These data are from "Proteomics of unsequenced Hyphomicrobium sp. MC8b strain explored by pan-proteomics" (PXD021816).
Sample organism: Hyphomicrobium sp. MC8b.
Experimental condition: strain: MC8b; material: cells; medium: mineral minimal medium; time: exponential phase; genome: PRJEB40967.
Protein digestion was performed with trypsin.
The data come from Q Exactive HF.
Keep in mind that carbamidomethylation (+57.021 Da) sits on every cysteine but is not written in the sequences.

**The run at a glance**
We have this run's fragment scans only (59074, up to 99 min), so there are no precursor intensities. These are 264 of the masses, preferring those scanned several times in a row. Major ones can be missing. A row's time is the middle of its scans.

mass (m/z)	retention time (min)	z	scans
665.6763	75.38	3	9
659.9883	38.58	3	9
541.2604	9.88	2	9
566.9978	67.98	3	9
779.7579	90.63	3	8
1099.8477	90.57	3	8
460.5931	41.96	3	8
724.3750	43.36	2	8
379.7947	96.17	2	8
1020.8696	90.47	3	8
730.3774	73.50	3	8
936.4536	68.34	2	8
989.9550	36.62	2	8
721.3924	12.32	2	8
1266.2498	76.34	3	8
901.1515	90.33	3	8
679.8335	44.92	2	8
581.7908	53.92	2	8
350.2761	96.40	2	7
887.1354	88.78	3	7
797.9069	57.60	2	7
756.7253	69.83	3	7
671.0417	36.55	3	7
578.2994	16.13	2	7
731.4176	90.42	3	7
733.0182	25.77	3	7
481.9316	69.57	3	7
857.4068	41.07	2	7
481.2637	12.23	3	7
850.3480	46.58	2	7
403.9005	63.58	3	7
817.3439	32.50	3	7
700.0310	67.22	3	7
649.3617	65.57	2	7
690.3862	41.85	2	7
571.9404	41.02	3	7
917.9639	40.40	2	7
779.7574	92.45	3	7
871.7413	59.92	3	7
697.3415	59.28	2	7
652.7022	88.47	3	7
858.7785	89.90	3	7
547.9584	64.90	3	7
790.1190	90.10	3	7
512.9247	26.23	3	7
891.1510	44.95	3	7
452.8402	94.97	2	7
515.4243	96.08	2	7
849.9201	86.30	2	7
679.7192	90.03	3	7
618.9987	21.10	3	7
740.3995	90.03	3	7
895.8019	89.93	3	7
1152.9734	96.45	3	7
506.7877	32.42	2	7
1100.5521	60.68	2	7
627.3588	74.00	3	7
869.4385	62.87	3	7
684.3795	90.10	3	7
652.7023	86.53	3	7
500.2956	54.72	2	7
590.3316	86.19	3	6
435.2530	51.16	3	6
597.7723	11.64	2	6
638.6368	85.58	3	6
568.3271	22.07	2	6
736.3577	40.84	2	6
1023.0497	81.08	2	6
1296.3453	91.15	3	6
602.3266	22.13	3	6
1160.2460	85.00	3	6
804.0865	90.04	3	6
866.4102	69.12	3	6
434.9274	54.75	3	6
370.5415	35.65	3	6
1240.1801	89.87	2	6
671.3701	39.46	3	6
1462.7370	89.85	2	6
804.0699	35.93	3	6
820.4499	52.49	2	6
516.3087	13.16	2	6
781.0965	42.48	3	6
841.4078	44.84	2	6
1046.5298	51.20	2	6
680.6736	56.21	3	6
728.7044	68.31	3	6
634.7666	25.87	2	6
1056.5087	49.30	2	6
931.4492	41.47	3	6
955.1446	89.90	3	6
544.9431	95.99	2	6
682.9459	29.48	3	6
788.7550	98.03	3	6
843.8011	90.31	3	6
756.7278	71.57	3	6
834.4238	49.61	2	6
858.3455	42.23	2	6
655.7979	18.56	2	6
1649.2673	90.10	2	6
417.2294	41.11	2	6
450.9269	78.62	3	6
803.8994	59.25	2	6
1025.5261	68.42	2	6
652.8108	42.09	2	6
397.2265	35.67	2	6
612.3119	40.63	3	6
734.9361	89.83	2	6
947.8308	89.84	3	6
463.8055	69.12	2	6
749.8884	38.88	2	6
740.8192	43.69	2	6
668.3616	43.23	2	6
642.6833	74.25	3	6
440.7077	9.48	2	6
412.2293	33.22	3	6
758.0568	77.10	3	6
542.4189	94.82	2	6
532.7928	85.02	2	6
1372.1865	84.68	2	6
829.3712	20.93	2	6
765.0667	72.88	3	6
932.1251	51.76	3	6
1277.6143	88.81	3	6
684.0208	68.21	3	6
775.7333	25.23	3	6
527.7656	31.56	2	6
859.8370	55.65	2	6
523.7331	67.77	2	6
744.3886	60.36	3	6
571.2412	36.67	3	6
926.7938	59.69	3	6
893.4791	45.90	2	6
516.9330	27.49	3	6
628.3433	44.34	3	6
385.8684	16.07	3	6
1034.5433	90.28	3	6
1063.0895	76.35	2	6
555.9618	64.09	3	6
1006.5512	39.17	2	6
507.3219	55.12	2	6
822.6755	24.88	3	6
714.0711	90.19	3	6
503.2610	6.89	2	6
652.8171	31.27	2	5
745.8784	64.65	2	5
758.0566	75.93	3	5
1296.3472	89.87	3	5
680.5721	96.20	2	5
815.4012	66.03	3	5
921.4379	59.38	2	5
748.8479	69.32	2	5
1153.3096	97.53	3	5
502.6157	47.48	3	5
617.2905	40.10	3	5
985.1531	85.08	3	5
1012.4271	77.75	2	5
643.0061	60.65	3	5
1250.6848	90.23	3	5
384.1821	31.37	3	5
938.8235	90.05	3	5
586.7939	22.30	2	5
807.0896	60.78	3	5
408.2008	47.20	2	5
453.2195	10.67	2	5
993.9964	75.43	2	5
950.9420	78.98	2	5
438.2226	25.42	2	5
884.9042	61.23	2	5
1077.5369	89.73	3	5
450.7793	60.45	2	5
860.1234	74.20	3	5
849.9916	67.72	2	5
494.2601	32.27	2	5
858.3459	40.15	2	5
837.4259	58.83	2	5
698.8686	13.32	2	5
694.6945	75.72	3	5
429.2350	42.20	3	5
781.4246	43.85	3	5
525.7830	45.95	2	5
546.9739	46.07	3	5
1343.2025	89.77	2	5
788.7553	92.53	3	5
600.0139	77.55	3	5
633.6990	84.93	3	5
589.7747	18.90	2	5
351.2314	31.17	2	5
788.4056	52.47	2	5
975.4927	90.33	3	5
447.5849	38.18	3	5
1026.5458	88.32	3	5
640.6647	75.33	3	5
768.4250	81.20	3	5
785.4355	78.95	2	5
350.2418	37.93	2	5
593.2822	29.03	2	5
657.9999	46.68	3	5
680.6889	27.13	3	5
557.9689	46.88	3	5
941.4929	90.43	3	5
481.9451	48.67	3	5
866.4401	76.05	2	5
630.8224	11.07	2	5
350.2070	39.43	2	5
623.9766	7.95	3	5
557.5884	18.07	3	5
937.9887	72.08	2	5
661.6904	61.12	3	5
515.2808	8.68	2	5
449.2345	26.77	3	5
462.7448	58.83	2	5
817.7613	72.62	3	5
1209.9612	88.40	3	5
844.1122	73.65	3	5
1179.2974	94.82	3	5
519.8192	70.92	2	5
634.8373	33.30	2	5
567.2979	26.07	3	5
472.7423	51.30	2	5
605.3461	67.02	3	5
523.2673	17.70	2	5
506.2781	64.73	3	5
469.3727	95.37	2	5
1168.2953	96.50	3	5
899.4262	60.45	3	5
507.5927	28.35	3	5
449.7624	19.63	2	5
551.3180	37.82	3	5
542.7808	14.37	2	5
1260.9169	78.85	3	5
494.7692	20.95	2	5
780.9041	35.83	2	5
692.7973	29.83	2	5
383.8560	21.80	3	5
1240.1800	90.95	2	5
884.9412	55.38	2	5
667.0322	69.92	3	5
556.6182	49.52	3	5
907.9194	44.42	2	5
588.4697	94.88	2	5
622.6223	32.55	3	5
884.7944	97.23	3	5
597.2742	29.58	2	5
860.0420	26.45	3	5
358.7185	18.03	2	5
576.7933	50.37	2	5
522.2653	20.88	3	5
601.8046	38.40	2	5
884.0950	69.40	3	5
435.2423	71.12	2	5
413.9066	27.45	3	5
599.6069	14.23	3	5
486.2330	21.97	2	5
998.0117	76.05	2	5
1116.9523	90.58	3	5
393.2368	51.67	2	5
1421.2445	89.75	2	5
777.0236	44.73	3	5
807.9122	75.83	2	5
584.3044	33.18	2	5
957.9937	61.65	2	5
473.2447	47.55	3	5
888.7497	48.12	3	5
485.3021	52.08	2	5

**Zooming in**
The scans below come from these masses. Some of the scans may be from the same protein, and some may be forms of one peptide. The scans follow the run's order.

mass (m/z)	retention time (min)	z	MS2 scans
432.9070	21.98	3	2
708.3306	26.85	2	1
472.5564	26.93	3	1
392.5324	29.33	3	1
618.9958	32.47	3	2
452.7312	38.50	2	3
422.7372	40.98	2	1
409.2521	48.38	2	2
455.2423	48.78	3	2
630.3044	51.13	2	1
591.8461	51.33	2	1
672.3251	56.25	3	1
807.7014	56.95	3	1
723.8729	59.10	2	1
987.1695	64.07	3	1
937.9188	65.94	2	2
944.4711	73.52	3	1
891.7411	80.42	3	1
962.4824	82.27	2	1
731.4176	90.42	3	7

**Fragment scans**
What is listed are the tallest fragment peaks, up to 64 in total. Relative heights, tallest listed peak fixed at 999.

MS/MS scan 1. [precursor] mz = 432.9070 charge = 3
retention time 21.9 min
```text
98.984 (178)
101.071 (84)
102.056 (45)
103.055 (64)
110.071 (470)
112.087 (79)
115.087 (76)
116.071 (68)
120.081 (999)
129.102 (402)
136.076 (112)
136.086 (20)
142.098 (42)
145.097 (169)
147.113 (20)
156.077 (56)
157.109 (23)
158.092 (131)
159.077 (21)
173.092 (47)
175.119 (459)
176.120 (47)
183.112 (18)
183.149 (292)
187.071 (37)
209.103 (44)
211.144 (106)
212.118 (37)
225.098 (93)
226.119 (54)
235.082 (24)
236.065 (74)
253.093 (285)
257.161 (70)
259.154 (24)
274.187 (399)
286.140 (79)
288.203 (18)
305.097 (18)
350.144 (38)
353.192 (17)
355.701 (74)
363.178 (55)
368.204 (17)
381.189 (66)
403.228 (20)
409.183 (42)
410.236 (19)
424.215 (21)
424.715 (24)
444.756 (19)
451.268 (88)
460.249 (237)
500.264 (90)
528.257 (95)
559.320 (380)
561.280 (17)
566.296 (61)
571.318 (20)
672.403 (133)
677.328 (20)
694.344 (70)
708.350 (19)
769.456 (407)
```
Sequences that fit:
* FKDHPLVGEVR - 98%
Protein: Putrescine aminotransferase (SAMN04488557_1909, A0A1I7NF51, Hyphomicrobium facile)
Assigned peaks: 175.119 = y1, 274.187 = y2, 403.228 = y3, 460.249 = y4, 559.320 = y5, 672.403 = y6, 769.456 = y7, 528.257 = b4, 157.109 = y1-H2O, 158.092 = y1-NH3, 257.161 = y2-NH3, 444.756 = y8-H2O 2+, 500.264 = a4, 159.077 = internal GE-CO, 183.149 = internal PL-CO, 187.071 = internal GE, 211.144 = internal PL, 225.098 = internal DH-CO, 253.093 = internal DH, 286.140 = internal VGE, 350.144 = internal DHP, 381.189 = internal KDH, 102.056 = E immonium, 110.071 = H immonium, 112.087 = R-NH3 immonium, 120.081 = F immonium, 176.120 = y1 iso1

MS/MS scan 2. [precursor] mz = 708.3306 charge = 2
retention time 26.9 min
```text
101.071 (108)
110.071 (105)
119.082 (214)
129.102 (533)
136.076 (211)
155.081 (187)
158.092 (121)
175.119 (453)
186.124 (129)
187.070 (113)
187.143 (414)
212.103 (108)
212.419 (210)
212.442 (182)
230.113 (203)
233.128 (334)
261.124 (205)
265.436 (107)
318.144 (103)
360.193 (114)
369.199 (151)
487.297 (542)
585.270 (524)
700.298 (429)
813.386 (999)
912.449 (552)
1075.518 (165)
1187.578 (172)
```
Sequences that fit:
* GEGPYVIDSEGHR - 99%
Protein: Putrescine aminotransferase (SAMN04488557_1909, A0A1I7NF51, Hyphomicrobium facile)
Assigned peaks: 175.119 = y1, 369.199 = y3, 585.270 = y5, 700.298 = y6, 813.386 = y7, 912.449 = y8, 1075.518 = y9, 187.070 = b2, 158.092 = y1-NH3, 155.081 = internal GP, 233.128 = internal PY-CO, 261.124 = internal PY, 318.144 = internal GPY, 360.193 = internal PYV, 110.071 = H immonium, 136.076 = Y immonium

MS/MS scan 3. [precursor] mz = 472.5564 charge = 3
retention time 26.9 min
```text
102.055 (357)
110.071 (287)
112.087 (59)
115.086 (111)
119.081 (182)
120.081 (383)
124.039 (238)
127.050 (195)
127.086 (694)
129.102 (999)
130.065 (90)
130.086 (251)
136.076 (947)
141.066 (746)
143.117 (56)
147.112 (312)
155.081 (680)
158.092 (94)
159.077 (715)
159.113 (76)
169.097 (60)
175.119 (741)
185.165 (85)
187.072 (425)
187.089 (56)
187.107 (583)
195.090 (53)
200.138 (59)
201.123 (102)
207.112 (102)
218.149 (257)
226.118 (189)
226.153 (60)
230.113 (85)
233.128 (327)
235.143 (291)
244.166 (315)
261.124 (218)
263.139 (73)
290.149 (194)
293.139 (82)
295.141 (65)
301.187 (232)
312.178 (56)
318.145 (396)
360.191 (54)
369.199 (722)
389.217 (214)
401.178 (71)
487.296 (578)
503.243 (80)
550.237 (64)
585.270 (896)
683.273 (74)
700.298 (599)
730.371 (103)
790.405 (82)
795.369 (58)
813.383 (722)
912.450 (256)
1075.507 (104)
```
Same neutral mass as scan 2, in a different charge state and at about the same time. Shared peaks include that scan's b2, y1, y3, y5, y6, y7, y8 and y9.
Sequences that fit:
* GEGPYVIDSEGHR - 99%
Protein: Putrescine aminotransferase (SAMN04488557_1909, A0A1I7NF51, Hyphomicrobium facile)
Assigned peaks: 175.119 = y1, 312.178 = y2, 369.199 = y3, 585.270 = y5, 293.139 = y5 2+, 700.298 = y6, 813.383 = y7, 912.450 = y8, 1075.507 = y9, 187.072 = b2, 158.092 = y1-NH3, 683.273 = y6-NH3, 795.369 = y7-H2O, 159.077 = a2, 318.145 = internal GPY, 360.191 = internal PYV, 102.055 = E immonium, 110.071 = H immonium, 112.087 = R-NH3 immonium, 136.076 = Y immonium

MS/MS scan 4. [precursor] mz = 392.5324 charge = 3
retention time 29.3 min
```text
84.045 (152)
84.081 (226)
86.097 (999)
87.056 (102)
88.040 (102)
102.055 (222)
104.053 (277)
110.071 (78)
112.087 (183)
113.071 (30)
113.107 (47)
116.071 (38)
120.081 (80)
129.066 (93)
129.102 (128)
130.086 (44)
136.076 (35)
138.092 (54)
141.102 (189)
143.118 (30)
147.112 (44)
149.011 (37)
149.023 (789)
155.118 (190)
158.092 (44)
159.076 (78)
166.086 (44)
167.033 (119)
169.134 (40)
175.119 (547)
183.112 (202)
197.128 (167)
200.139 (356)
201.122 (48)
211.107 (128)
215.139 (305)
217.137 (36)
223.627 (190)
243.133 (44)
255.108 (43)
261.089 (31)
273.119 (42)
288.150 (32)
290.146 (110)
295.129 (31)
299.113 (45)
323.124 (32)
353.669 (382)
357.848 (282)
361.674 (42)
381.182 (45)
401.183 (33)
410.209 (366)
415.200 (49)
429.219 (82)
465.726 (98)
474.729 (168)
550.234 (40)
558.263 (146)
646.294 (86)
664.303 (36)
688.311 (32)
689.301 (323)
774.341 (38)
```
Sequences that fit:
* NLEIMERDR - 99%
Protein: Putrescine aminotransferase (SAMN04488557_1909, A0A1I7NF51, Hyphomicrobium facile)
Assigned peaks: 175.119 = y1, 290.146 = y2, 223.627 = y3 2+, 288.150 = y4 2+, 353.669 = y5 2+, 410.209 = y6 2+, 474.729 = y7 2+, 158.092 = y1-NH3, 273.119 = y2-NH3, 429.219 = y3-NH3, 558.263 = y4-NH3, 689.301 = y5-NH3, 465.726 = y7-H2O 2+, 211.107 = b2-NH3, 87.056 = a1, 200.139 = a2, 215.139 = internal LE-CO, 243.133 = internal LE, 261.089 = internal ME, 84.045 = E-H2O immonium, 86.097 = L/I immonium, 88.040 = D immonium, 102.055 = E immonium, 104.053 = M immonium, 112.087 = R-NH3 immonium

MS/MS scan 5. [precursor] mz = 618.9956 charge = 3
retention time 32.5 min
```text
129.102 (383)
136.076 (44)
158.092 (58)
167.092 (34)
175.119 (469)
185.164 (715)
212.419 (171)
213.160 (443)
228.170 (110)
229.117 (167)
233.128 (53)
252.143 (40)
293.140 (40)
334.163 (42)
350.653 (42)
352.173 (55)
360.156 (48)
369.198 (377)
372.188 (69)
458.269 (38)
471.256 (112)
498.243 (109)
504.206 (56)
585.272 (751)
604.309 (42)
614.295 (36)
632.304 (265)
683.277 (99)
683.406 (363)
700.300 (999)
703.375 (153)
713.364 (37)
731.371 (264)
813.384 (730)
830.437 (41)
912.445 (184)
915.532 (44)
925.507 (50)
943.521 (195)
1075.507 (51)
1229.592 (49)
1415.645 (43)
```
Relative to scan 3, the neutral mass is about 439.32 Da heavier. Recurring here: that scan's y1, y3, y5, y5 2+, y6, y7, y8 and y9.
Sequences that fit:
* VIVKGEGPYVIDSEGHR - 99%
Protein: Putrescine aminotransferase (SAMN04488557_1909, A0A1I7NF51, Hyphomicrobium facile)
Assigned peaks: 175.119 = y1, 369.198 = y3, 498.243 = y4, 585.272 = y5, 293.140 = y5 2+, 700.300 = y6, 350.653 = y6 2+, 813.384 = y7, 912.445 = y8, 1075.507 = y9, 1229.592 = y11, 1415.645 = y13, 213.160 = b2, 683.406 = b7, 943.521 = b9, 158.092 = y1-NH3, 352.173 = y3-NH3, 683.277 = y6-NH3, 925.507 = b9-H2O, 185.164 = a2, 915.532 = a9, 228.170 = internal VK, 229.117 = internal ID, 372.188 = internal KGEG, 136.076 = Y immonium

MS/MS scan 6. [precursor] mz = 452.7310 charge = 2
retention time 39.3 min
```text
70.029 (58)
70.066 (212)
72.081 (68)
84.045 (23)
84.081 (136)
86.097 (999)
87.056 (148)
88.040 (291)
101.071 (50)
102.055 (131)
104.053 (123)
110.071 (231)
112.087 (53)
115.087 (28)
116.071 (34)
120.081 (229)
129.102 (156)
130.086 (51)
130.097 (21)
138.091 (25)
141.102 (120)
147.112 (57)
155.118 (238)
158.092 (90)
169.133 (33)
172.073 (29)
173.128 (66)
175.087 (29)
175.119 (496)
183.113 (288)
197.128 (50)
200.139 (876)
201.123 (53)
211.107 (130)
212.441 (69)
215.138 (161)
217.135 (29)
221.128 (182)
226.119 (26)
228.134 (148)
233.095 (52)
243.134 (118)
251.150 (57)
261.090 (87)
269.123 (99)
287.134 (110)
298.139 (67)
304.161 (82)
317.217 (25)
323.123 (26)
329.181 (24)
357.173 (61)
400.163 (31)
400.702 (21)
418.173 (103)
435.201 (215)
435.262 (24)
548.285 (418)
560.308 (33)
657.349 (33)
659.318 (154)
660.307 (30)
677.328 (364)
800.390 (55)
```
Sequences that fit:
* NLEIMER - 99%
Protein: Putrescine aminotransferase (SAMN04488557_1909, A0A1I7NF51, Hyphomicrobium facile)
Assigned peaks: 175.119 = y1, 304.161 = y2, 435.201 = y3, 548.285 = y4, 677.328 = y5, 228.134 = b2, 357.173 = b3, 158.092 = y1-NH3, 287.134 = y2-NH3, 418.173 = y3-NH3, 659.318 = y5-H2O, 660.307 = y5-NH3, 211.107 = b2-NH3, 87.056 = a1, 200.139 = a2, 329.181 = a3, 215.138 = internal LE-CO, 233.095 = internal ME-CO, 243.134 = internal LE, 261.090 = internal ME, 84.045 = E-H2O immonium, 86.097 = L/I immonium, 102.055 = E immonium, 104.053 = M immonium, 112.087 = R-NH3 immonium

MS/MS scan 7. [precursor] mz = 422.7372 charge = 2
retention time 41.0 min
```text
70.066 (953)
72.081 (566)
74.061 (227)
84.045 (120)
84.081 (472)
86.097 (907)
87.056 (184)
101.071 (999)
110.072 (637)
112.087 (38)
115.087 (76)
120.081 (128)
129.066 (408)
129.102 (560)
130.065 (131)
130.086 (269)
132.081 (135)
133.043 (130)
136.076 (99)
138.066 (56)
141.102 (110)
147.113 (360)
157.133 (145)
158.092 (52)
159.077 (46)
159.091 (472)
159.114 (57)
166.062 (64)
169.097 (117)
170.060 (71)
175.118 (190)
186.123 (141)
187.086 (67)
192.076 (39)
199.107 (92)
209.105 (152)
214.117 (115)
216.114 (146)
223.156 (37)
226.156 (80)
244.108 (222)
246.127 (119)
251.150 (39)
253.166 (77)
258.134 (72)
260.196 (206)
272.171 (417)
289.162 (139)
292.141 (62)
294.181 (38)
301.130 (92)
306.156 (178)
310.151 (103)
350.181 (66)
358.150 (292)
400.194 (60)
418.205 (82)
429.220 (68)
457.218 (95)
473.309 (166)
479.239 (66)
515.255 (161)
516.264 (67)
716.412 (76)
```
Sequences that fit:
* GAGWNVLK - 45%
* GAGWNVIK - 45%
The I/L forms fit the peaks equally well.
Protein: Pyruvate dehydrogenase E1 component (SAMN04488557_0381, A0A1I7MUY2, Hyphomicrobium facile)
Assigned peaks (top candidate): 147.113 = y1, 260.196 = y2, 473.309 = y4, 716.412 = y6, 129.066 = b2, 129.102 = y1-H2O, 130.086 = y1-NH3, 101.071 = a2, 158.092 = a3, 358.150 = internal GWN, 457.218 = internal GWNV, 72.081 = V immonium, 84.081 = K-NH3 immonium, 86.097 = L/I immonium, 87.056 = N immonium, 159.091 = W immonium

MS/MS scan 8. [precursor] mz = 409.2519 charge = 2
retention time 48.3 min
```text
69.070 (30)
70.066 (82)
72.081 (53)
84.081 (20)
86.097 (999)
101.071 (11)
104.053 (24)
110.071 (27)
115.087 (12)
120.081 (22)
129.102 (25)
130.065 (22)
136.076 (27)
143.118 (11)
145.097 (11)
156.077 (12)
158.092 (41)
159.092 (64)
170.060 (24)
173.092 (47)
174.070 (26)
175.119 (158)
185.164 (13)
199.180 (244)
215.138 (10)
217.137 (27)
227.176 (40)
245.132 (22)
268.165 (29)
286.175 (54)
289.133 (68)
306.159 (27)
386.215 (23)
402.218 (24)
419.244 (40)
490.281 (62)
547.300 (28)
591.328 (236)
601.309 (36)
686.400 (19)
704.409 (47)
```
Sequences that fit:
* ILTALMR - 99%
Protein: Pyruvate dehydrogenase E1 component (SAMN04488557_0381, A0A1I7MUY2, Hyphomicrobium facile)
Assigned peaks: 175.119 = y1, 306.159 = y2, 419.244 = y3, 490.281 = y4, 591.328 = y5, 704.409 = y6, 227.176 = b2, 158.092 = y1-NH3, 289.133 = y2-NH3, 402.218 = y3-NH3, 686.400 = y6-H2O, 199.180 = a2, 145.097 = internal TA-CO, 173.092 = internal TA, 215.138 = internal LT, 217.137 = internal LM-CO, 245.132 = internal LM, 268.165 = internal LTA-H2O, 286.175 = internal LTA, 86.097 = L/I immonium, 104.053 = M immonium

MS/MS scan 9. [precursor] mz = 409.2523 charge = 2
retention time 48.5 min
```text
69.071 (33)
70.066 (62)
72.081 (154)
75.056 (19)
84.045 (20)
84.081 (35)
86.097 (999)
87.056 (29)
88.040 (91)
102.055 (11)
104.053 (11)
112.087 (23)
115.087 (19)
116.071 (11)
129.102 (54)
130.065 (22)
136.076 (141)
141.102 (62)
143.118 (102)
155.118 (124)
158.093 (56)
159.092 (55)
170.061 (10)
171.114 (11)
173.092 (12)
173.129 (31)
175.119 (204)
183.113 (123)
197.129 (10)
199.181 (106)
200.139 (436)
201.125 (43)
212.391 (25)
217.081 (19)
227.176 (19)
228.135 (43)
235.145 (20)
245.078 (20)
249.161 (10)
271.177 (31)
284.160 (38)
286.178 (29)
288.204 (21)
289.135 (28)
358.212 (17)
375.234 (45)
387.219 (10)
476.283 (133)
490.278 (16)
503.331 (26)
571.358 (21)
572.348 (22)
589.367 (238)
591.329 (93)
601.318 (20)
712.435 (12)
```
Sequences that fit:
* NILTSLR via the M+1 peak - 85%
* ILTALMR - 10%
More than one peptide fits the precursor and some of the fragments.
Assigned peaks (top candidate): 175.119 = y1, 288.204 = y2, 375.234 = y3, 476.283 = y4, 589.367 = y5, 228.135 = b2, 158.093 = y1-NH3, 271.177 = y2-NH3, 358.212 = y3-NH3, 571.358 = y5-H2O, 87.056 = a1, 200.139 = a2, 173.129 = internal SL-CO, 183.113 = internal SL-H2O, 199.181 = internal IL-CO, 201.125 = internal SL, 227.176 = internal IL, 86.097 = L/I immonium, 112.087 = R-NH3 immonium

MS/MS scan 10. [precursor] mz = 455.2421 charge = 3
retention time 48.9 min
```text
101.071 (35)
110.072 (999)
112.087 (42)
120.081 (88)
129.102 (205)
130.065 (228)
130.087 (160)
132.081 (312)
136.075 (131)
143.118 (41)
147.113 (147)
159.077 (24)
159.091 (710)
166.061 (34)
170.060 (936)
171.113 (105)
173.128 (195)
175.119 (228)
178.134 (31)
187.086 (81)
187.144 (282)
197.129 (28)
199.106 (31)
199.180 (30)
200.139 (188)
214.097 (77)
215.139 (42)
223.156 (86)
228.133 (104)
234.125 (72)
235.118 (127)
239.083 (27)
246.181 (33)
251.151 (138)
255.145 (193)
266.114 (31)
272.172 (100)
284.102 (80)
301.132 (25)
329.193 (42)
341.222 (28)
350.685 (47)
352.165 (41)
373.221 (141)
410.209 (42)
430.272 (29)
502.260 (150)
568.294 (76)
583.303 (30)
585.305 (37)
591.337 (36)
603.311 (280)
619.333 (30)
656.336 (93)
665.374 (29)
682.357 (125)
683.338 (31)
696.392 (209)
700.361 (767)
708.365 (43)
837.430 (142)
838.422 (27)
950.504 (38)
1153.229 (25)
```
Sequences that fit:
* WNLLHPTETPR - 99%
Protein: Pyruvate dehydrogenase E1 component (SAMN04488557_0381, A0A1I7MUY2, Hyphomicrobium facile)
Assigned peaks: 175.119 = y1, 272.172 = y2, 373.221 = y3, 502.260 = y4, 603.311 = y5, 700.361 = y6, 350.685 = y6 2+, 837.430 = y7, 950.504 = y8, 301.132 = b2, 255.145 = y2-NH3, 585.305 = y5-H2O, 682.357 = y6-H2O, 683.338 = y6-NH3, 410.209 = y7-H2O 2+, 284.102 = b2-NH3, 171.113 = internal PT-CO, 199.106 = internal PT, 200.139 = internal NL-CO, 223.156 = internal LH-CO, 228.133 = internal NL, 235.118 = internal HP, 251.151 = internal LH, 110.072 = H immonium, 112.087 = R-NH3 immonium, 159.091 = W immonium

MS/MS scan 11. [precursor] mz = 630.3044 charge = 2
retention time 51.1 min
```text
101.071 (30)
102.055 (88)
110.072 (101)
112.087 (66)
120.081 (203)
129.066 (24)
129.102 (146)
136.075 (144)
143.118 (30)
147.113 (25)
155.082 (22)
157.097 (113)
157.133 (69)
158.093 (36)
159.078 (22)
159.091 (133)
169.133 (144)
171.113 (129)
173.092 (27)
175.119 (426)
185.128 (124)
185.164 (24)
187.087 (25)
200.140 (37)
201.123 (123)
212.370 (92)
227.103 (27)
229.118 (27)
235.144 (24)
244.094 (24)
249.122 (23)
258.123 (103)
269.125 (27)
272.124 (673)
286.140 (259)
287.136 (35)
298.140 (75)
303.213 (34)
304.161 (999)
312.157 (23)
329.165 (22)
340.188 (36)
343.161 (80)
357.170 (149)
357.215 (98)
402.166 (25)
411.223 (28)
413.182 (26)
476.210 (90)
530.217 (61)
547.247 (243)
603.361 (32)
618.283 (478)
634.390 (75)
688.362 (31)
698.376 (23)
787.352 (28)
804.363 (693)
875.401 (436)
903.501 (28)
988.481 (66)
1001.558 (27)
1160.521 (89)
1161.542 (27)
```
Sequences that fit:
* VGDLAWAAGDER - 99%
Protein: a variant or close relative of Pyruvate dehydrogenase E1 component (SAMN04488557_0381, A0A1I7MUY2, Hyphomicrobium facile)
Assigned peaks: 175.119 = y1, 304.161 = y2, 476.210 = y4, 547.247 = y5, 618.283 = y6, 804.363 = y7, 875.401 = y8, 988.481 = y9, 1160.521 = y11, 157.097 = b2, 272.124 = b3, 158.093 = y1-NH3, 287.136 = y2-NH3, 402.166 = y3-NH3, 530.217 = y5-NH3, 129.102 = a2, 101.071 = internal AG-CO, 129.066 = internal AG, 157.133 = internal LA-CO, 185.128 = internal LA, 201.123 = internal DL-CO, 229.118 = internal DL, 244.094 = internal AGD, 258.123 = internal AW, 286.140 = internal GDL, 102.055 = E immonium, 112.087 = R-NH3 immonium, 159.091 = W immonium

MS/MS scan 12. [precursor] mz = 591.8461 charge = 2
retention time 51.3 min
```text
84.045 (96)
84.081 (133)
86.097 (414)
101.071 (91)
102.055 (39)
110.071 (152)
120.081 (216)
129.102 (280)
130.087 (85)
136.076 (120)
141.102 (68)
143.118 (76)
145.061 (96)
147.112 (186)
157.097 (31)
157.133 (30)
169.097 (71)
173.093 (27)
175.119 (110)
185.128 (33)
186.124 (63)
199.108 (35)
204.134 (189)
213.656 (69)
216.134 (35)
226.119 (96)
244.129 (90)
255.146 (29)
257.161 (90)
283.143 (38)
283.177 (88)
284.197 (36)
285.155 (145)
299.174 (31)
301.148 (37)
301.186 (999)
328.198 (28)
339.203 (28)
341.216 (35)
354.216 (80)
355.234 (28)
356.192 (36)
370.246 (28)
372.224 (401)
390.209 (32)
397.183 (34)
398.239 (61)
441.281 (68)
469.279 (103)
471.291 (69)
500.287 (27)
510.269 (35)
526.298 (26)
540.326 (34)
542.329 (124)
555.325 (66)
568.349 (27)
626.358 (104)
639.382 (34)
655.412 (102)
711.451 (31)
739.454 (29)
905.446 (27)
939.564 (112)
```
Sequences that fit:
* SGVGGGILAVAPGK - 99%
Protein: Glutaminase (glsA, A0A1I7NIR8, Hyphomicrobium facile)
Assigned peaks: 147.112 = y1, 204.134 = y2, 301.186 = y3, 372.224 = y4, 471.291 = y5, 542.329 = y6, 655.412 = y7, 939.564 = y11, 145.061 = b2, 244.129 = b3, 301.148 = b4, 129.102 = y1-H2O, 130.087 = y1-NH3, 186.124 = y2-H2O, 283.177 = y3-H2O, 354.216 = y4-H2O, 226.119 = b3-H2O, 283.143 = b4-H2O, 397.183 = b6-H2O, 510.269 = b7-H2O, 216.134 = a3, 141.102 = internal AP-CO, 157.097 = internal GV, 157.133 = internal LA-CO, 169.097 = internal AP, 185.128 = internal LA, 284.197 = internal GIL, 285.155 = internal GGGI, 339.203 = internal AVAP, 341.216 = internal GGIL, 355.234 = internal GILA, 84.081 = K-NH3 immonium, 86.097 = L/I immonium

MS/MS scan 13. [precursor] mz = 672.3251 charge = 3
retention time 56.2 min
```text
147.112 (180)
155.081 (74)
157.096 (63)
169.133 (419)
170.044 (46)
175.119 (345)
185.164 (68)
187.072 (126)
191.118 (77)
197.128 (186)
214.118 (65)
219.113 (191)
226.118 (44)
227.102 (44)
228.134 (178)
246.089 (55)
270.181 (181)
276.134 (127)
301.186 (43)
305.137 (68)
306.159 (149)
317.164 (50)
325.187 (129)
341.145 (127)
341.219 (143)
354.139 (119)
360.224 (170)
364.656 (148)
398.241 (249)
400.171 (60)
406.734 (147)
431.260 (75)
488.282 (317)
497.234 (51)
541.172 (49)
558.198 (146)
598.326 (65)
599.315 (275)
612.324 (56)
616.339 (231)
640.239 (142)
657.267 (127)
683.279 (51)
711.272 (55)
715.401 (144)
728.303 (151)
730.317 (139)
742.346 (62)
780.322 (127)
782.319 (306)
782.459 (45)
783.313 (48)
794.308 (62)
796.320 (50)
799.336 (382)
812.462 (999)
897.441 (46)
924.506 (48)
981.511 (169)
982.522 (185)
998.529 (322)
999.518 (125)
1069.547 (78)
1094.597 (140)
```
Sequences that fit:
* CGPENVAAFAGEPVQGAGGVK - 99%
Protein: Putrescine aminotransferase (SAMN04488557_1909, A0A1I7NF51, Hyphomicrobium facile)
Assigned peaks: 147.112 = y1, 360.224 = y4, 431.260 = y5, 488.282 = y6, 616.339 = y7, 715.401 = y8, 812.462 = y9, 406.734 = y9 2+, 998.529 = y11, 558.198 = b5, 657.267 = b6, 728.303 = b7, 799.336 = b8, 599.315 = y7-NH3, 541.172 = b5-NH3, 640.239 = b6-NH3, 711.272 = b7-NH3, 782.319 = b8-NH3, 155.081 = internal GP, 157.096 = internal GV, 169.133 = internal PV-CO, 187.072 = internal GE, 191.118 = internal AF-CO, 197.128 = internal PV, 214.118 = internal NV, 219.113 = internal AF, 227.102 = internal PE, 228.134 = internal VQ, 276.134 = internal FAG, 325.187 = internal PVQ, 341.145 = internal PEN

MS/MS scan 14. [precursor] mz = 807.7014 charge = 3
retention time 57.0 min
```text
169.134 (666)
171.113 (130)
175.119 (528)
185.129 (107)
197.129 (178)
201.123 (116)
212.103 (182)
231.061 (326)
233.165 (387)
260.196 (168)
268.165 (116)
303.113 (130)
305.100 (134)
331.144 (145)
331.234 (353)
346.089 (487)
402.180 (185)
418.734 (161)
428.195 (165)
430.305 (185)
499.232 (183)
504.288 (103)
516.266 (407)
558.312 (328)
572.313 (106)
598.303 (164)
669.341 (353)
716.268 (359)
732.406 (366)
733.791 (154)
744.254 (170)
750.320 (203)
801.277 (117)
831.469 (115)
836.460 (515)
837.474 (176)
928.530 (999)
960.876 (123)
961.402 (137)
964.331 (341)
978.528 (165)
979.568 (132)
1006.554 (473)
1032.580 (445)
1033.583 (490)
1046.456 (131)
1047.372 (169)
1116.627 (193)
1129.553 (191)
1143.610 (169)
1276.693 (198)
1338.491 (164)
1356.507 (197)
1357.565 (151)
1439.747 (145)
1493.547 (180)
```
Sequences that fit:
* DDDFNHGYTFSGHPVACAVALK - 99%
Protein: Putrescine aminotransferase (SAMN04488557_1909, A0A1I7NF51, Hyphomicrobium facile)
Assigned peaks: 260.196 = y2, 331.234 = y3, 430.305 = y4, 732.406 = y7, 831.469 = y8, 928.530 = y9, 231.061 = b2, 346.089 = b3, 744.254 = b6, 801.277 = b7, 964.331 = b8, 1356.507 = b12, 1493.547 = b13, 960.876 = b17 2+, 1439.747 = y14-H2O, 1047.372 = b9-H2O, 1338.491 = b12-H2O, 268.165 = internal PVA, 303.113 = internal ACA, 331.144 = internal VAC, 402.180 = internal VACA, 428.195 = internal PVAC, 499.232 = internal PVACA, 598.303 = internal PVACAV

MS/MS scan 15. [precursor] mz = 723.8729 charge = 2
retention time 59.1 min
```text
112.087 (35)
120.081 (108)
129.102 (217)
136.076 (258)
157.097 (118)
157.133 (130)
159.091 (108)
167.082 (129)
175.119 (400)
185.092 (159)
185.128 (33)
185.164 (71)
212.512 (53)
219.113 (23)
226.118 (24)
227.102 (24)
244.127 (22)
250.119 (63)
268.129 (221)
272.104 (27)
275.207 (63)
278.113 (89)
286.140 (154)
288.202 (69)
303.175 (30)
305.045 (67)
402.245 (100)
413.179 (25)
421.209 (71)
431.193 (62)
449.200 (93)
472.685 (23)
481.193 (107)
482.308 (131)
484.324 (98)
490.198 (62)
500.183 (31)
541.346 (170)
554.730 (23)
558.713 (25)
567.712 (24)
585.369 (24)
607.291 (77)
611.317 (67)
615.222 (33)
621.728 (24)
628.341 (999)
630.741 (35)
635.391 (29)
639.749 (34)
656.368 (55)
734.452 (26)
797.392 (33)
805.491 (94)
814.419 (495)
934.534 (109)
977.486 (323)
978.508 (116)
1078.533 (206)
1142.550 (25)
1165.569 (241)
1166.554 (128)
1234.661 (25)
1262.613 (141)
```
Sequences that fit:
* IAPSTYWPEVQR - 99%
Protein: Putrescine aminotransferase (SAMN04488557_1909, A0A1I7NF51, Hyphomicrobium facile)
Assigned peaks: 175.119 = y1, 303.175 = y2, 402.245 = y3, 628.341 = y5, 814.419 = y6, 977.486 = y7, 1078.533 = y8, 1165.569 = y9, 1262.613 = y10, 185.128 = b2, 611.317 = y5-NH3, 797.392 = y6-NH3, 157.133 = a2, 157.097 = internal PS-CO, 167.082 = internal PS-H2O, 185.092 = internal PS, 227.102 = internal PE, 268.129 = internal PST-H2O, 286.140 = internal PST, 413.179 = internal WPE, 449.200 = internal PSTY, 112.087 = R-NH3 immonium, 136.076 = Y immonium, 159.091 = W immonium
Probable co-eluting peptide: IVDGKEAVTFLVR [z=2] - 635.391 = y5, 734.452 = y6, 805.491 = y7, 934.534 = y8

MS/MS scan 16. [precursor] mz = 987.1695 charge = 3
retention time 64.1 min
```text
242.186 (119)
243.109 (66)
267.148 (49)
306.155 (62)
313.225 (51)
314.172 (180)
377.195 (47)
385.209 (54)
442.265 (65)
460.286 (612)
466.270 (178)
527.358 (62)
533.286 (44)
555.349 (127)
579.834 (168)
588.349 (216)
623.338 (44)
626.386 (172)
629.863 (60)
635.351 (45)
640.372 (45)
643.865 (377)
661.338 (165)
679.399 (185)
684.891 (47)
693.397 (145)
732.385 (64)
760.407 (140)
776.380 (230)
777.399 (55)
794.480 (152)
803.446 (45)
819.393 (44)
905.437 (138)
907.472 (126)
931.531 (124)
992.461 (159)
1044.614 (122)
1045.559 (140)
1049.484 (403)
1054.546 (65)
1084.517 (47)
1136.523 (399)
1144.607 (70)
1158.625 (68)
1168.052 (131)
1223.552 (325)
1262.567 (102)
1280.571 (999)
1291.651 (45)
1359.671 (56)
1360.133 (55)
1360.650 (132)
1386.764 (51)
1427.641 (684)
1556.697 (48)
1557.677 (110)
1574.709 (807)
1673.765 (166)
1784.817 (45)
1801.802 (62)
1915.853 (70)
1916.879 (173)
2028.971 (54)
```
Sequences that fit:
* KLAEIAPAHINQVFFGSSGSESNDTAIR - 50%
* KLAELAPAHLNQVFFGSSGSESNDTAIR - 50%
The I/L forms fit the peaks equally well.
Protein: Putrescine aminotransferase (SAMN04488557_1909, A0A1I7NF51, Hyphomicrobium facile)
Assigned peaks (top candidate): 460.286 = y4, 776.380 = y7, 905.437 = y8, 992.461 = y9, 1049.484 = y10, 1136.523 = y11, 1223.552 = y12, 1280.571 = y13, 1427.641 = y14, 1574.709 = y15, 1673.765 = y16, 1801.802 = y17, 1915.853 = y18, 2028.971 = y19, 1359.671 = y26 2+, 242.186 = b2, 313.225 = b3, 442.265 = b4, 555.349 = b5, 626.386 = b6, 794.480 = b8, 931.531 = b9, 466.270 = b9 2+, 1044.614 = b10, 579.834 = b11 2+, 643.865 = b12 2+, 693.397 = b13 2+, 1262.567 = y13-H2O, 1556.697 = y15-H2O, 1557.677 = y15-NH3, 1784.817 = y17-NH3, 635.351 = b12-NH3 2+, 684.891 = b13-NH3 2+, 527.358 = a5, 243.109 = internal NQ, 306.155 = internal PAH, 314.172 = internal LAE, 377.195 = internal APAH, 385.209 = internal AEIA, 533.286 = internal PAHIN, 661.338 = internal PAHINQ

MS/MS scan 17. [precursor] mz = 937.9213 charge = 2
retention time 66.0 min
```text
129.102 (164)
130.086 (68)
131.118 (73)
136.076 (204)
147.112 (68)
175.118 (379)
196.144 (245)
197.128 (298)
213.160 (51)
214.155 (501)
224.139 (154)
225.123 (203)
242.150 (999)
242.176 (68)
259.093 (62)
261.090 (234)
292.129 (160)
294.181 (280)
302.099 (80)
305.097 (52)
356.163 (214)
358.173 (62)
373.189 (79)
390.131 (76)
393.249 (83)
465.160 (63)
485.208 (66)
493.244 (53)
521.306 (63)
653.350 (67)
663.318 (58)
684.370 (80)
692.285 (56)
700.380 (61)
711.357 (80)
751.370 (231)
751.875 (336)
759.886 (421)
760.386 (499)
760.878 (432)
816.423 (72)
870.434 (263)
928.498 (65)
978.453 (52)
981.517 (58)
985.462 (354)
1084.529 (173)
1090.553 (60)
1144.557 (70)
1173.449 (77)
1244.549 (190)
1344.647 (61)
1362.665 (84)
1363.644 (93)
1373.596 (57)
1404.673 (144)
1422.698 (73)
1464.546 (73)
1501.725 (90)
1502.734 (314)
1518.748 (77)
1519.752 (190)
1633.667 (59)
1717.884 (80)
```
Sequences that fit:
* QLMEECVDGEYQVFK - 99%
Protein: Pyruvate dehydrogenase E1 component (SAMN04488557_0381, A0A1I7MUY2, Hyphomicrobium facile)
Assigned peaks: 147.112 = y1, 294.181 = y2, 393.249 = y3, 521.306 = y4, 684.370 = y5, 870.434 = y7, 985.462 = y8, 1084.529 = y9, 1244.549 = y10, 1373.596 = y11, 1633.667 = y13, 242.150 = b2, 373.189 = b3, 129.102 = y1-H2O, 130.086 = y1-NH3, 224.139 = b2-H2O, 225.123 = b2-NH3, 356.163 = b3-NH3, 485.208 = b4-NH3, 1173.449 = b10-H2O, 214.155 = a2, 259.093 = internal EE, 261.090 = internal ME, 292.129 = internal YQ, 302.099 = internal DGE, 390.131 = internal MEE, 465.160 = internal DGEY, 136.076 = Y immonium

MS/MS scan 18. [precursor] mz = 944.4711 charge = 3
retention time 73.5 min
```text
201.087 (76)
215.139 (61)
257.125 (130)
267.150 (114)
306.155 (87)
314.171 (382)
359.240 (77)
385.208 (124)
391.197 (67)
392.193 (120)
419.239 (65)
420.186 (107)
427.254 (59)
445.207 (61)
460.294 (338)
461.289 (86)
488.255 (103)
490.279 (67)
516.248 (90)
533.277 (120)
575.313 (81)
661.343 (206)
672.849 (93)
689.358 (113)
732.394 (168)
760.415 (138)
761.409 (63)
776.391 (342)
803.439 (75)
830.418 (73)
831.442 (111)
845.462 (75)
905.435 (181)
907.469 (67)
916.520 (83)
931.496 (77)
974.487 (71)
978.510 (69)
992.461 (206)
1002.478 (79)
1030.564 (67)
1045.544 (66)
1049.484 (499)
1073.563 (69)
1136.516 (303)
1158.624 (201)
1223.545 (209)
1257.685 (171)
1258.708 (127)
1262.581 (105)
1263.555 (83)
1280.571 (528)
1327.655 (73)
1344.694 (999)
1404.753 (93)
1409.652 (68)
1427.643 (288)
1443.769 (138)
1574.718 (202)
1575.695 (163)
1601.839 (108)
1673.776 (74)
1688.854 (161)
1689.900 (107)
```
Sequences that fit:
* LAEIAPAHINQVFFGSSGSESNDTAIR - 50%
* LAELAPAHLNQVFFGSSGSESNDTAIR - 50%
The I/L forms fit the peaks equally well.
Protein: Putrescine aminotransferase (SAMN04488557_1909, A0A1I7NF51, Hyphomicrobium facile)
Assigned peaks (top candidate): 359.240 = y3, 575.313 = y5, 689.358 = y6, 776.391 = y7, 905.435 = y8, 992.461 = y9, 1049.484 = y10, 1136.516 = y11, 1223.545 = y12, 1280.571 = y13, 1427.643 = y14, 1574.718 = y15, 1673.776 = y16, 314.171 = b3, 427.254 = b4, 803.439 = b8, 916.520 = b9, 1030.564 = b10, 1158.624 = b11, 1257.685 = b12, 1404.753 = b13, 516.248 = y10-H2O 2+, 1263.555 = y13-NH3, 201.087 = internal AE, 306.155 = internal PAH, 385.208 = internal AEIA, 419.239 = internal PAHI, 661.343 = internal PAHINQ

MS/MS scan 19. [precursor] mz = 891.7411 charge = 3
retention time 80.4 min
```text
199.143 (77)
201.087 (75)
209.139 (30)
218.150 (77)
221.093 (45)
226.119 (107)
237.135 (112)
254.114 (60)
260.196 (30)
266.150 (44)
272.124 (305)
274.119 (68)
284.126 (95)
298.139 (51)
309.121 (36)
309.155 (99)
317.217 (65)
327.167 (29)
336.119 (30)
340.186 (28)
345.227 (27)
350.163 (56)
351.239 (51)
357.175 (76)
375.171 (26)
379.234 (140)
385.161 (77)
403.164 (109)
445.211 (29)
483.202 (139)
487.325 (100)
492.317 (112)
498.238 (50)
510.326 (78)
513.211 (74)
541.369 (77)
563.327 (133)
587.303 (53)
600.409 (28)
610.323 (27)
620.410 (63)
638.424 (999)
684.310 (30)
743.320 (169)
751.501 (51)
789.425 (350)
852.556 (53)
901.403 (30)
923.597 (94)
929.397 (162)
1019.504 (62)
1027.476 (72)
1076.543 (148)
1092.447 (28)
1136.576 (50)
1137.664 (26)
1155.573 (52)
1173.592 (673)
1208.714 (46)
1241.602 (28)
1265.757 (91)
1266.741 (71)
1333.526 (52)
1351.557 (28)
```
Sequences that fit:
* HVMDPYWYGDSFPGETPEAFGLR via the M+2 peak - 99%
Protein: Putrescine aminotransferase (SAMN04488557_1909, A0A1I7NF51, Hyphomicrobium facile)
Assigned peaks: 345.227 = y3, 563.327 = y5, 789.425 = y7, 1019.504 = y9, 1076.543 = y10, 1173.592 = y11, 587.303 = y11 2+, 237.135 = b2, 483.202 = b4, 743.320 = b6, 929.397 = b7, 1092.447 = b8, 1351.557 = b11, 1155.573 = y11-H2O, 350.163 = b3-H2O, 1333.526 = b11-H2O, 209.139 = a2, 340.186 = a3, 901.403 = a7, 284.126 = internal PGE, 298.139 = internal PEA, 336.119 = internal YGD, 445.211 = internal PEAF, 513.211 = internal YWY

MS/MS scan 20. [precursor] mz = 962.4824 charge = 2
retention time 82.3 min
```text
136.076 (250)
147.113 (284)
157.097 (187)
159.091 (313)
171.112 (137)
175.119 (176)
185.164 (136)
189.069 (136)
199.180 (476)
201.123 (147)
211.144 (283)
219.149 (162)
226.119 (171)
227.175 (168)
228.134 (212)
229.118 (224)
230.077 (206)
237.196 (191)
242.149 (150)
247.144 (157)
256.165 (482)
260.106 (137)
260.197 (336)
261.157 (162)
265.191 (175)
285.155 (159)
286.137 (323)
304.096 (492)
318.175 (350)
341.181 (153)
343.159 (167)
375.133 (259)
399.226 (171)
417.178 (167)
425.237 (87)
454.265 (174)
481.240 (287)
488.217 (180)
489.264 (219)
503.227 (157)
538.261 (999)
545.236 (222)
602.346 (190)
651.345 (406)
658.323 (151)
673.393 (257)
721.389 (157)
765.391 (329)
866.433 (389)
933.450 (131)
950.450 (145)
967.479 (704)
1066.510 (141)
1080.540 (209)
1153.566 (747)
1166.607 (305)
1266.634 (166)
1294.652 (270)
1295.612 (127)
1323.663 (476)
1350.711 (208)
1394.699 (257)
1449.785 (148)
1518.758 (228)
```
Sequences that fit:
* ILDGMAGLWTTNIGYGNK - 99%
Protein: Putrescine aminotransferase (SAMN04488557_1909, A0A1I7NF51, Hyphomicrobium facile)
Assigned peaks: 147.113 = y1, 261.157 = y2, 318.175 = y3, 481.240 = y4, 538.261 = y5, 651.345 = y6, 765.391 = y7, 866.433 = y8, 967.479 = y9, 1153.566 = y10, 1266.634 = y11, 1323.663 = y12, 1394.699 = y13, 227.175 = b2, 399.226 = b4, 658.323 = b7, 950.450 = y9-NH3, 199.180 = a2, 171.112 = internal GL, 189.069 = internal GM, 201.123 = internal LD-CO, 228.134 = internal NI, 229.118 = internal LD, 242.149 = internal AGL, 260.106 = internal GMA, 285.155 = internal NIG, 286.137 = internal LDG, 304.096 = internal DGM, 375.133 = internal DGMA, 417.178 = internal LDGM, 503.227 = internal WTTN, 136.076 = Y immonium, 159.091 = W immonium

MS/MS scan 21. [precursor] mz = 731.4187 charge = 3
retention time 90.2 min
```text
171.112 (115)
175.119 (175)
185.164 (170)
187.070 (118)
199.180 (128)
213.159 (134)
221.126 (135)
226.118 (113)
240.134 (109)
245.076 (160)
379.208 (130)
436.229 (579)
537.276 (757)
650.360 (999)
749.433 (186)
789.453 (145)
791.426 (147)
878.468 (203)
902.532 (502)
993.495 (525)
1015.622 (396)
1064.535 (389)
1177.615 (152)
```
Sequences that fit:
* IVDKYGILLLADEVITGFGR - 99%
Protein: Putrescine aminotransferase (SAMN04488557_1909, A0A1I7NF51, Hyphomicrobium facile)
Assigned peaks: 175.119 = y1, 379.208 = y3, 436.229 = y4, 537.276 = y5, 650.360 = y6, 749.433 = y7, 878.468 = y8, 993.495 = y9, 1064.535 = y10, 1177.615 = y11, 213.159 = b2, 789.453 = b7, 902.532 = b8, 1015.622 = b9, 185.164 = a2, 171.112 = internal GI, 187.070 = internal AD, 245.076 = internal DE

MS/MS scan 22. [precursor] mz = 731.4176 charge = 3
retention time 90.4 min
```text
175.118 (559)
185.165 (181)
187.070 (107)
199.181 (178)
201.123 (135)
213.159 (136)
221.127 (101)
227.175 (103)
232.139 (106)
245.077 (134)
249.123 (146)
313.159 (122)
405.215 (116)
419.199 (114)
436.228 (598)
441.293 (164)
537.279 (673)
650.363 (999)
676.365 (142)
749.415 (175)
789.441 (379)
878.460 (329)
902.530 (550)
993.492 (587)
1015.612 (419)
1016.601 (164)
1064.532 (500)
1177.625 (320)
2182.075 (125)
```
Same precursor as scan 21 and at about the same time. The peaks in common include that scan's y1, y4, y5, y6, y8, y9, y10 and y11.
Sequences that fit:
* IVDKYGILLLADEVITGFGR - 99%
Protein: Putrescine aminotransferase (SAMN04488557_1909, A0A1I7NF51, Hyphomicrobium facile)
Assigned peaks: 175.118 = y1, 232.139 = y2, 436.228 = y4, 537.279 = y5, 650.363 = y6, 878.460 = y8, 993.492 = y9, 1064.532 = y10, 1177.625 = y11, 213.159 = b2, 676.365 = b6, 789.441 = b7, 902.530 = b8, 1015.612 = b9, 419.199 = y4-NH3, 185.165 = a2, 187.070 = internal AD, 199.181 = internal IL-CO, 227.175 = internal IL, 245.077 = internal DE

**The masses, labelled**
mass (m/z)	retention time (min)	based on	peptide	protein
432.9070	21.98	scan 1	FKDHPLVGEVR	Putrescine aminotransferase (A0A1I7NF51)
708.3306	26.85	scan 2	GEGPYVIDSEGHR	Putrescine aminotransferase (A0A1I7NF51)
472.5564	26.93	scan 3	GEGPYVIDSEGHR	Putrescine aminotransferase (A0A1I7NF51)
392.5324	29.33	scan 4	NLEIMERDR	Putrescine aminotransferase (A0A1I7NF51)
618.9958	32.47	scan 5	VIVKGEGPYVIDSEGHR	Putrescine aminotransferase (A0A1I7NF51)
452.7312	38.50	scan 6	NLEIMER	Putrescine aminotransferase (A0A1I7NF51)
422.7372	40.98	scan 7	GAGWNVLK (I or L uncertain)	Pyruvate dehydrogenase E1 component (A0A1I7MUY2)
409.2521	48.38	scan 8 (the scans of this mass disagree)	ILTALMR	Pyruvate dehydrogenase E1 component (A0A1I7MUY2)
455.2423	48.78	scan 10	WNLLHPTETPR	Pyruvate dehydrogenase E1 component (A0A1I7MUY2)
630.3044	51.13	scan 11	VGDLAWAAGDER	a variant or close relative of Pyruvate dehydrogenase E1 component (A0A1I7MUY2)
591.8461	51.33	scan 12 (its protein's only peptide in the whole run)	SGVGGGILAVAPGK	glsA (rests on one peptide)
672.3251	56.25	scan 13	CGPENVAAFAGEPVQGAGGVK	Putrescine aminotransferase (A0A1I7NF51)
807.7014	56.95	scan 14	DDDFNHGYTFSGHPVACAVALK	Putrescine aminotransferase (A0A1I7NF51)
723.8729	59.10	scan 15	IAPSTYWPEVQR	Putrescine aminotransferase (A0A1I7NF51)
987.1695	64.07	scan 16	KLAEIAPAHINQVFFGSSGSESNDTAIR (I or L uncertain)	Putrescine aminotransferase (A0A1I7NF51)
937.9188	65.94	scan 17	QLMEECVDGEYQVFK	Pyruvate dehydrogenase E1 component (A0A1I7MUY2)
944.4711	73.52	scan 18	LAEIAPAHINQVFFGSSGSESNDTAIR (I or L uncertain)	Putrescine aminotransferase (A0A1I7NF51)
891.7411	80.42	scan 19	HVMDPYWYGDSFPGETPEAFGLR via the M+2 peak	Putrescine aminotransferase (A0A1I7NF51)
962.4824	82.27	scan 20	ILDGMAGLWTTNIGYGNK	Putrescine aminotransferase (A0A1I7NF51)
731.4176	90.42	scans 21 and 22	IVDKYGILLLADEVITGFGR	Putrescine aminotransferase (A0A1I7NF51)

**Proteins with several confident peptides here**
- Scans 1, 2, 3, 4, 5, 6, 13, 14, 15, 16, 18, 19, 20, 21 and 22: 13 peptides of Putrescine aminotransferase (SAMN04488557_1909, A0A1I7NF51, Hyphomicrobium facile). These scans cover residues 36-70, 103-130, 183-205, 217-269, 316-346 and 366-376 of its 461 residues.
- Scans 7, 8, 10, 11 and 17: 5 peptides of Pyruvate dehydrogenase E1 component (SAMN04488557_0381, A0A1I7MUY2, Hyphomicrobium facile) or of its close relatives.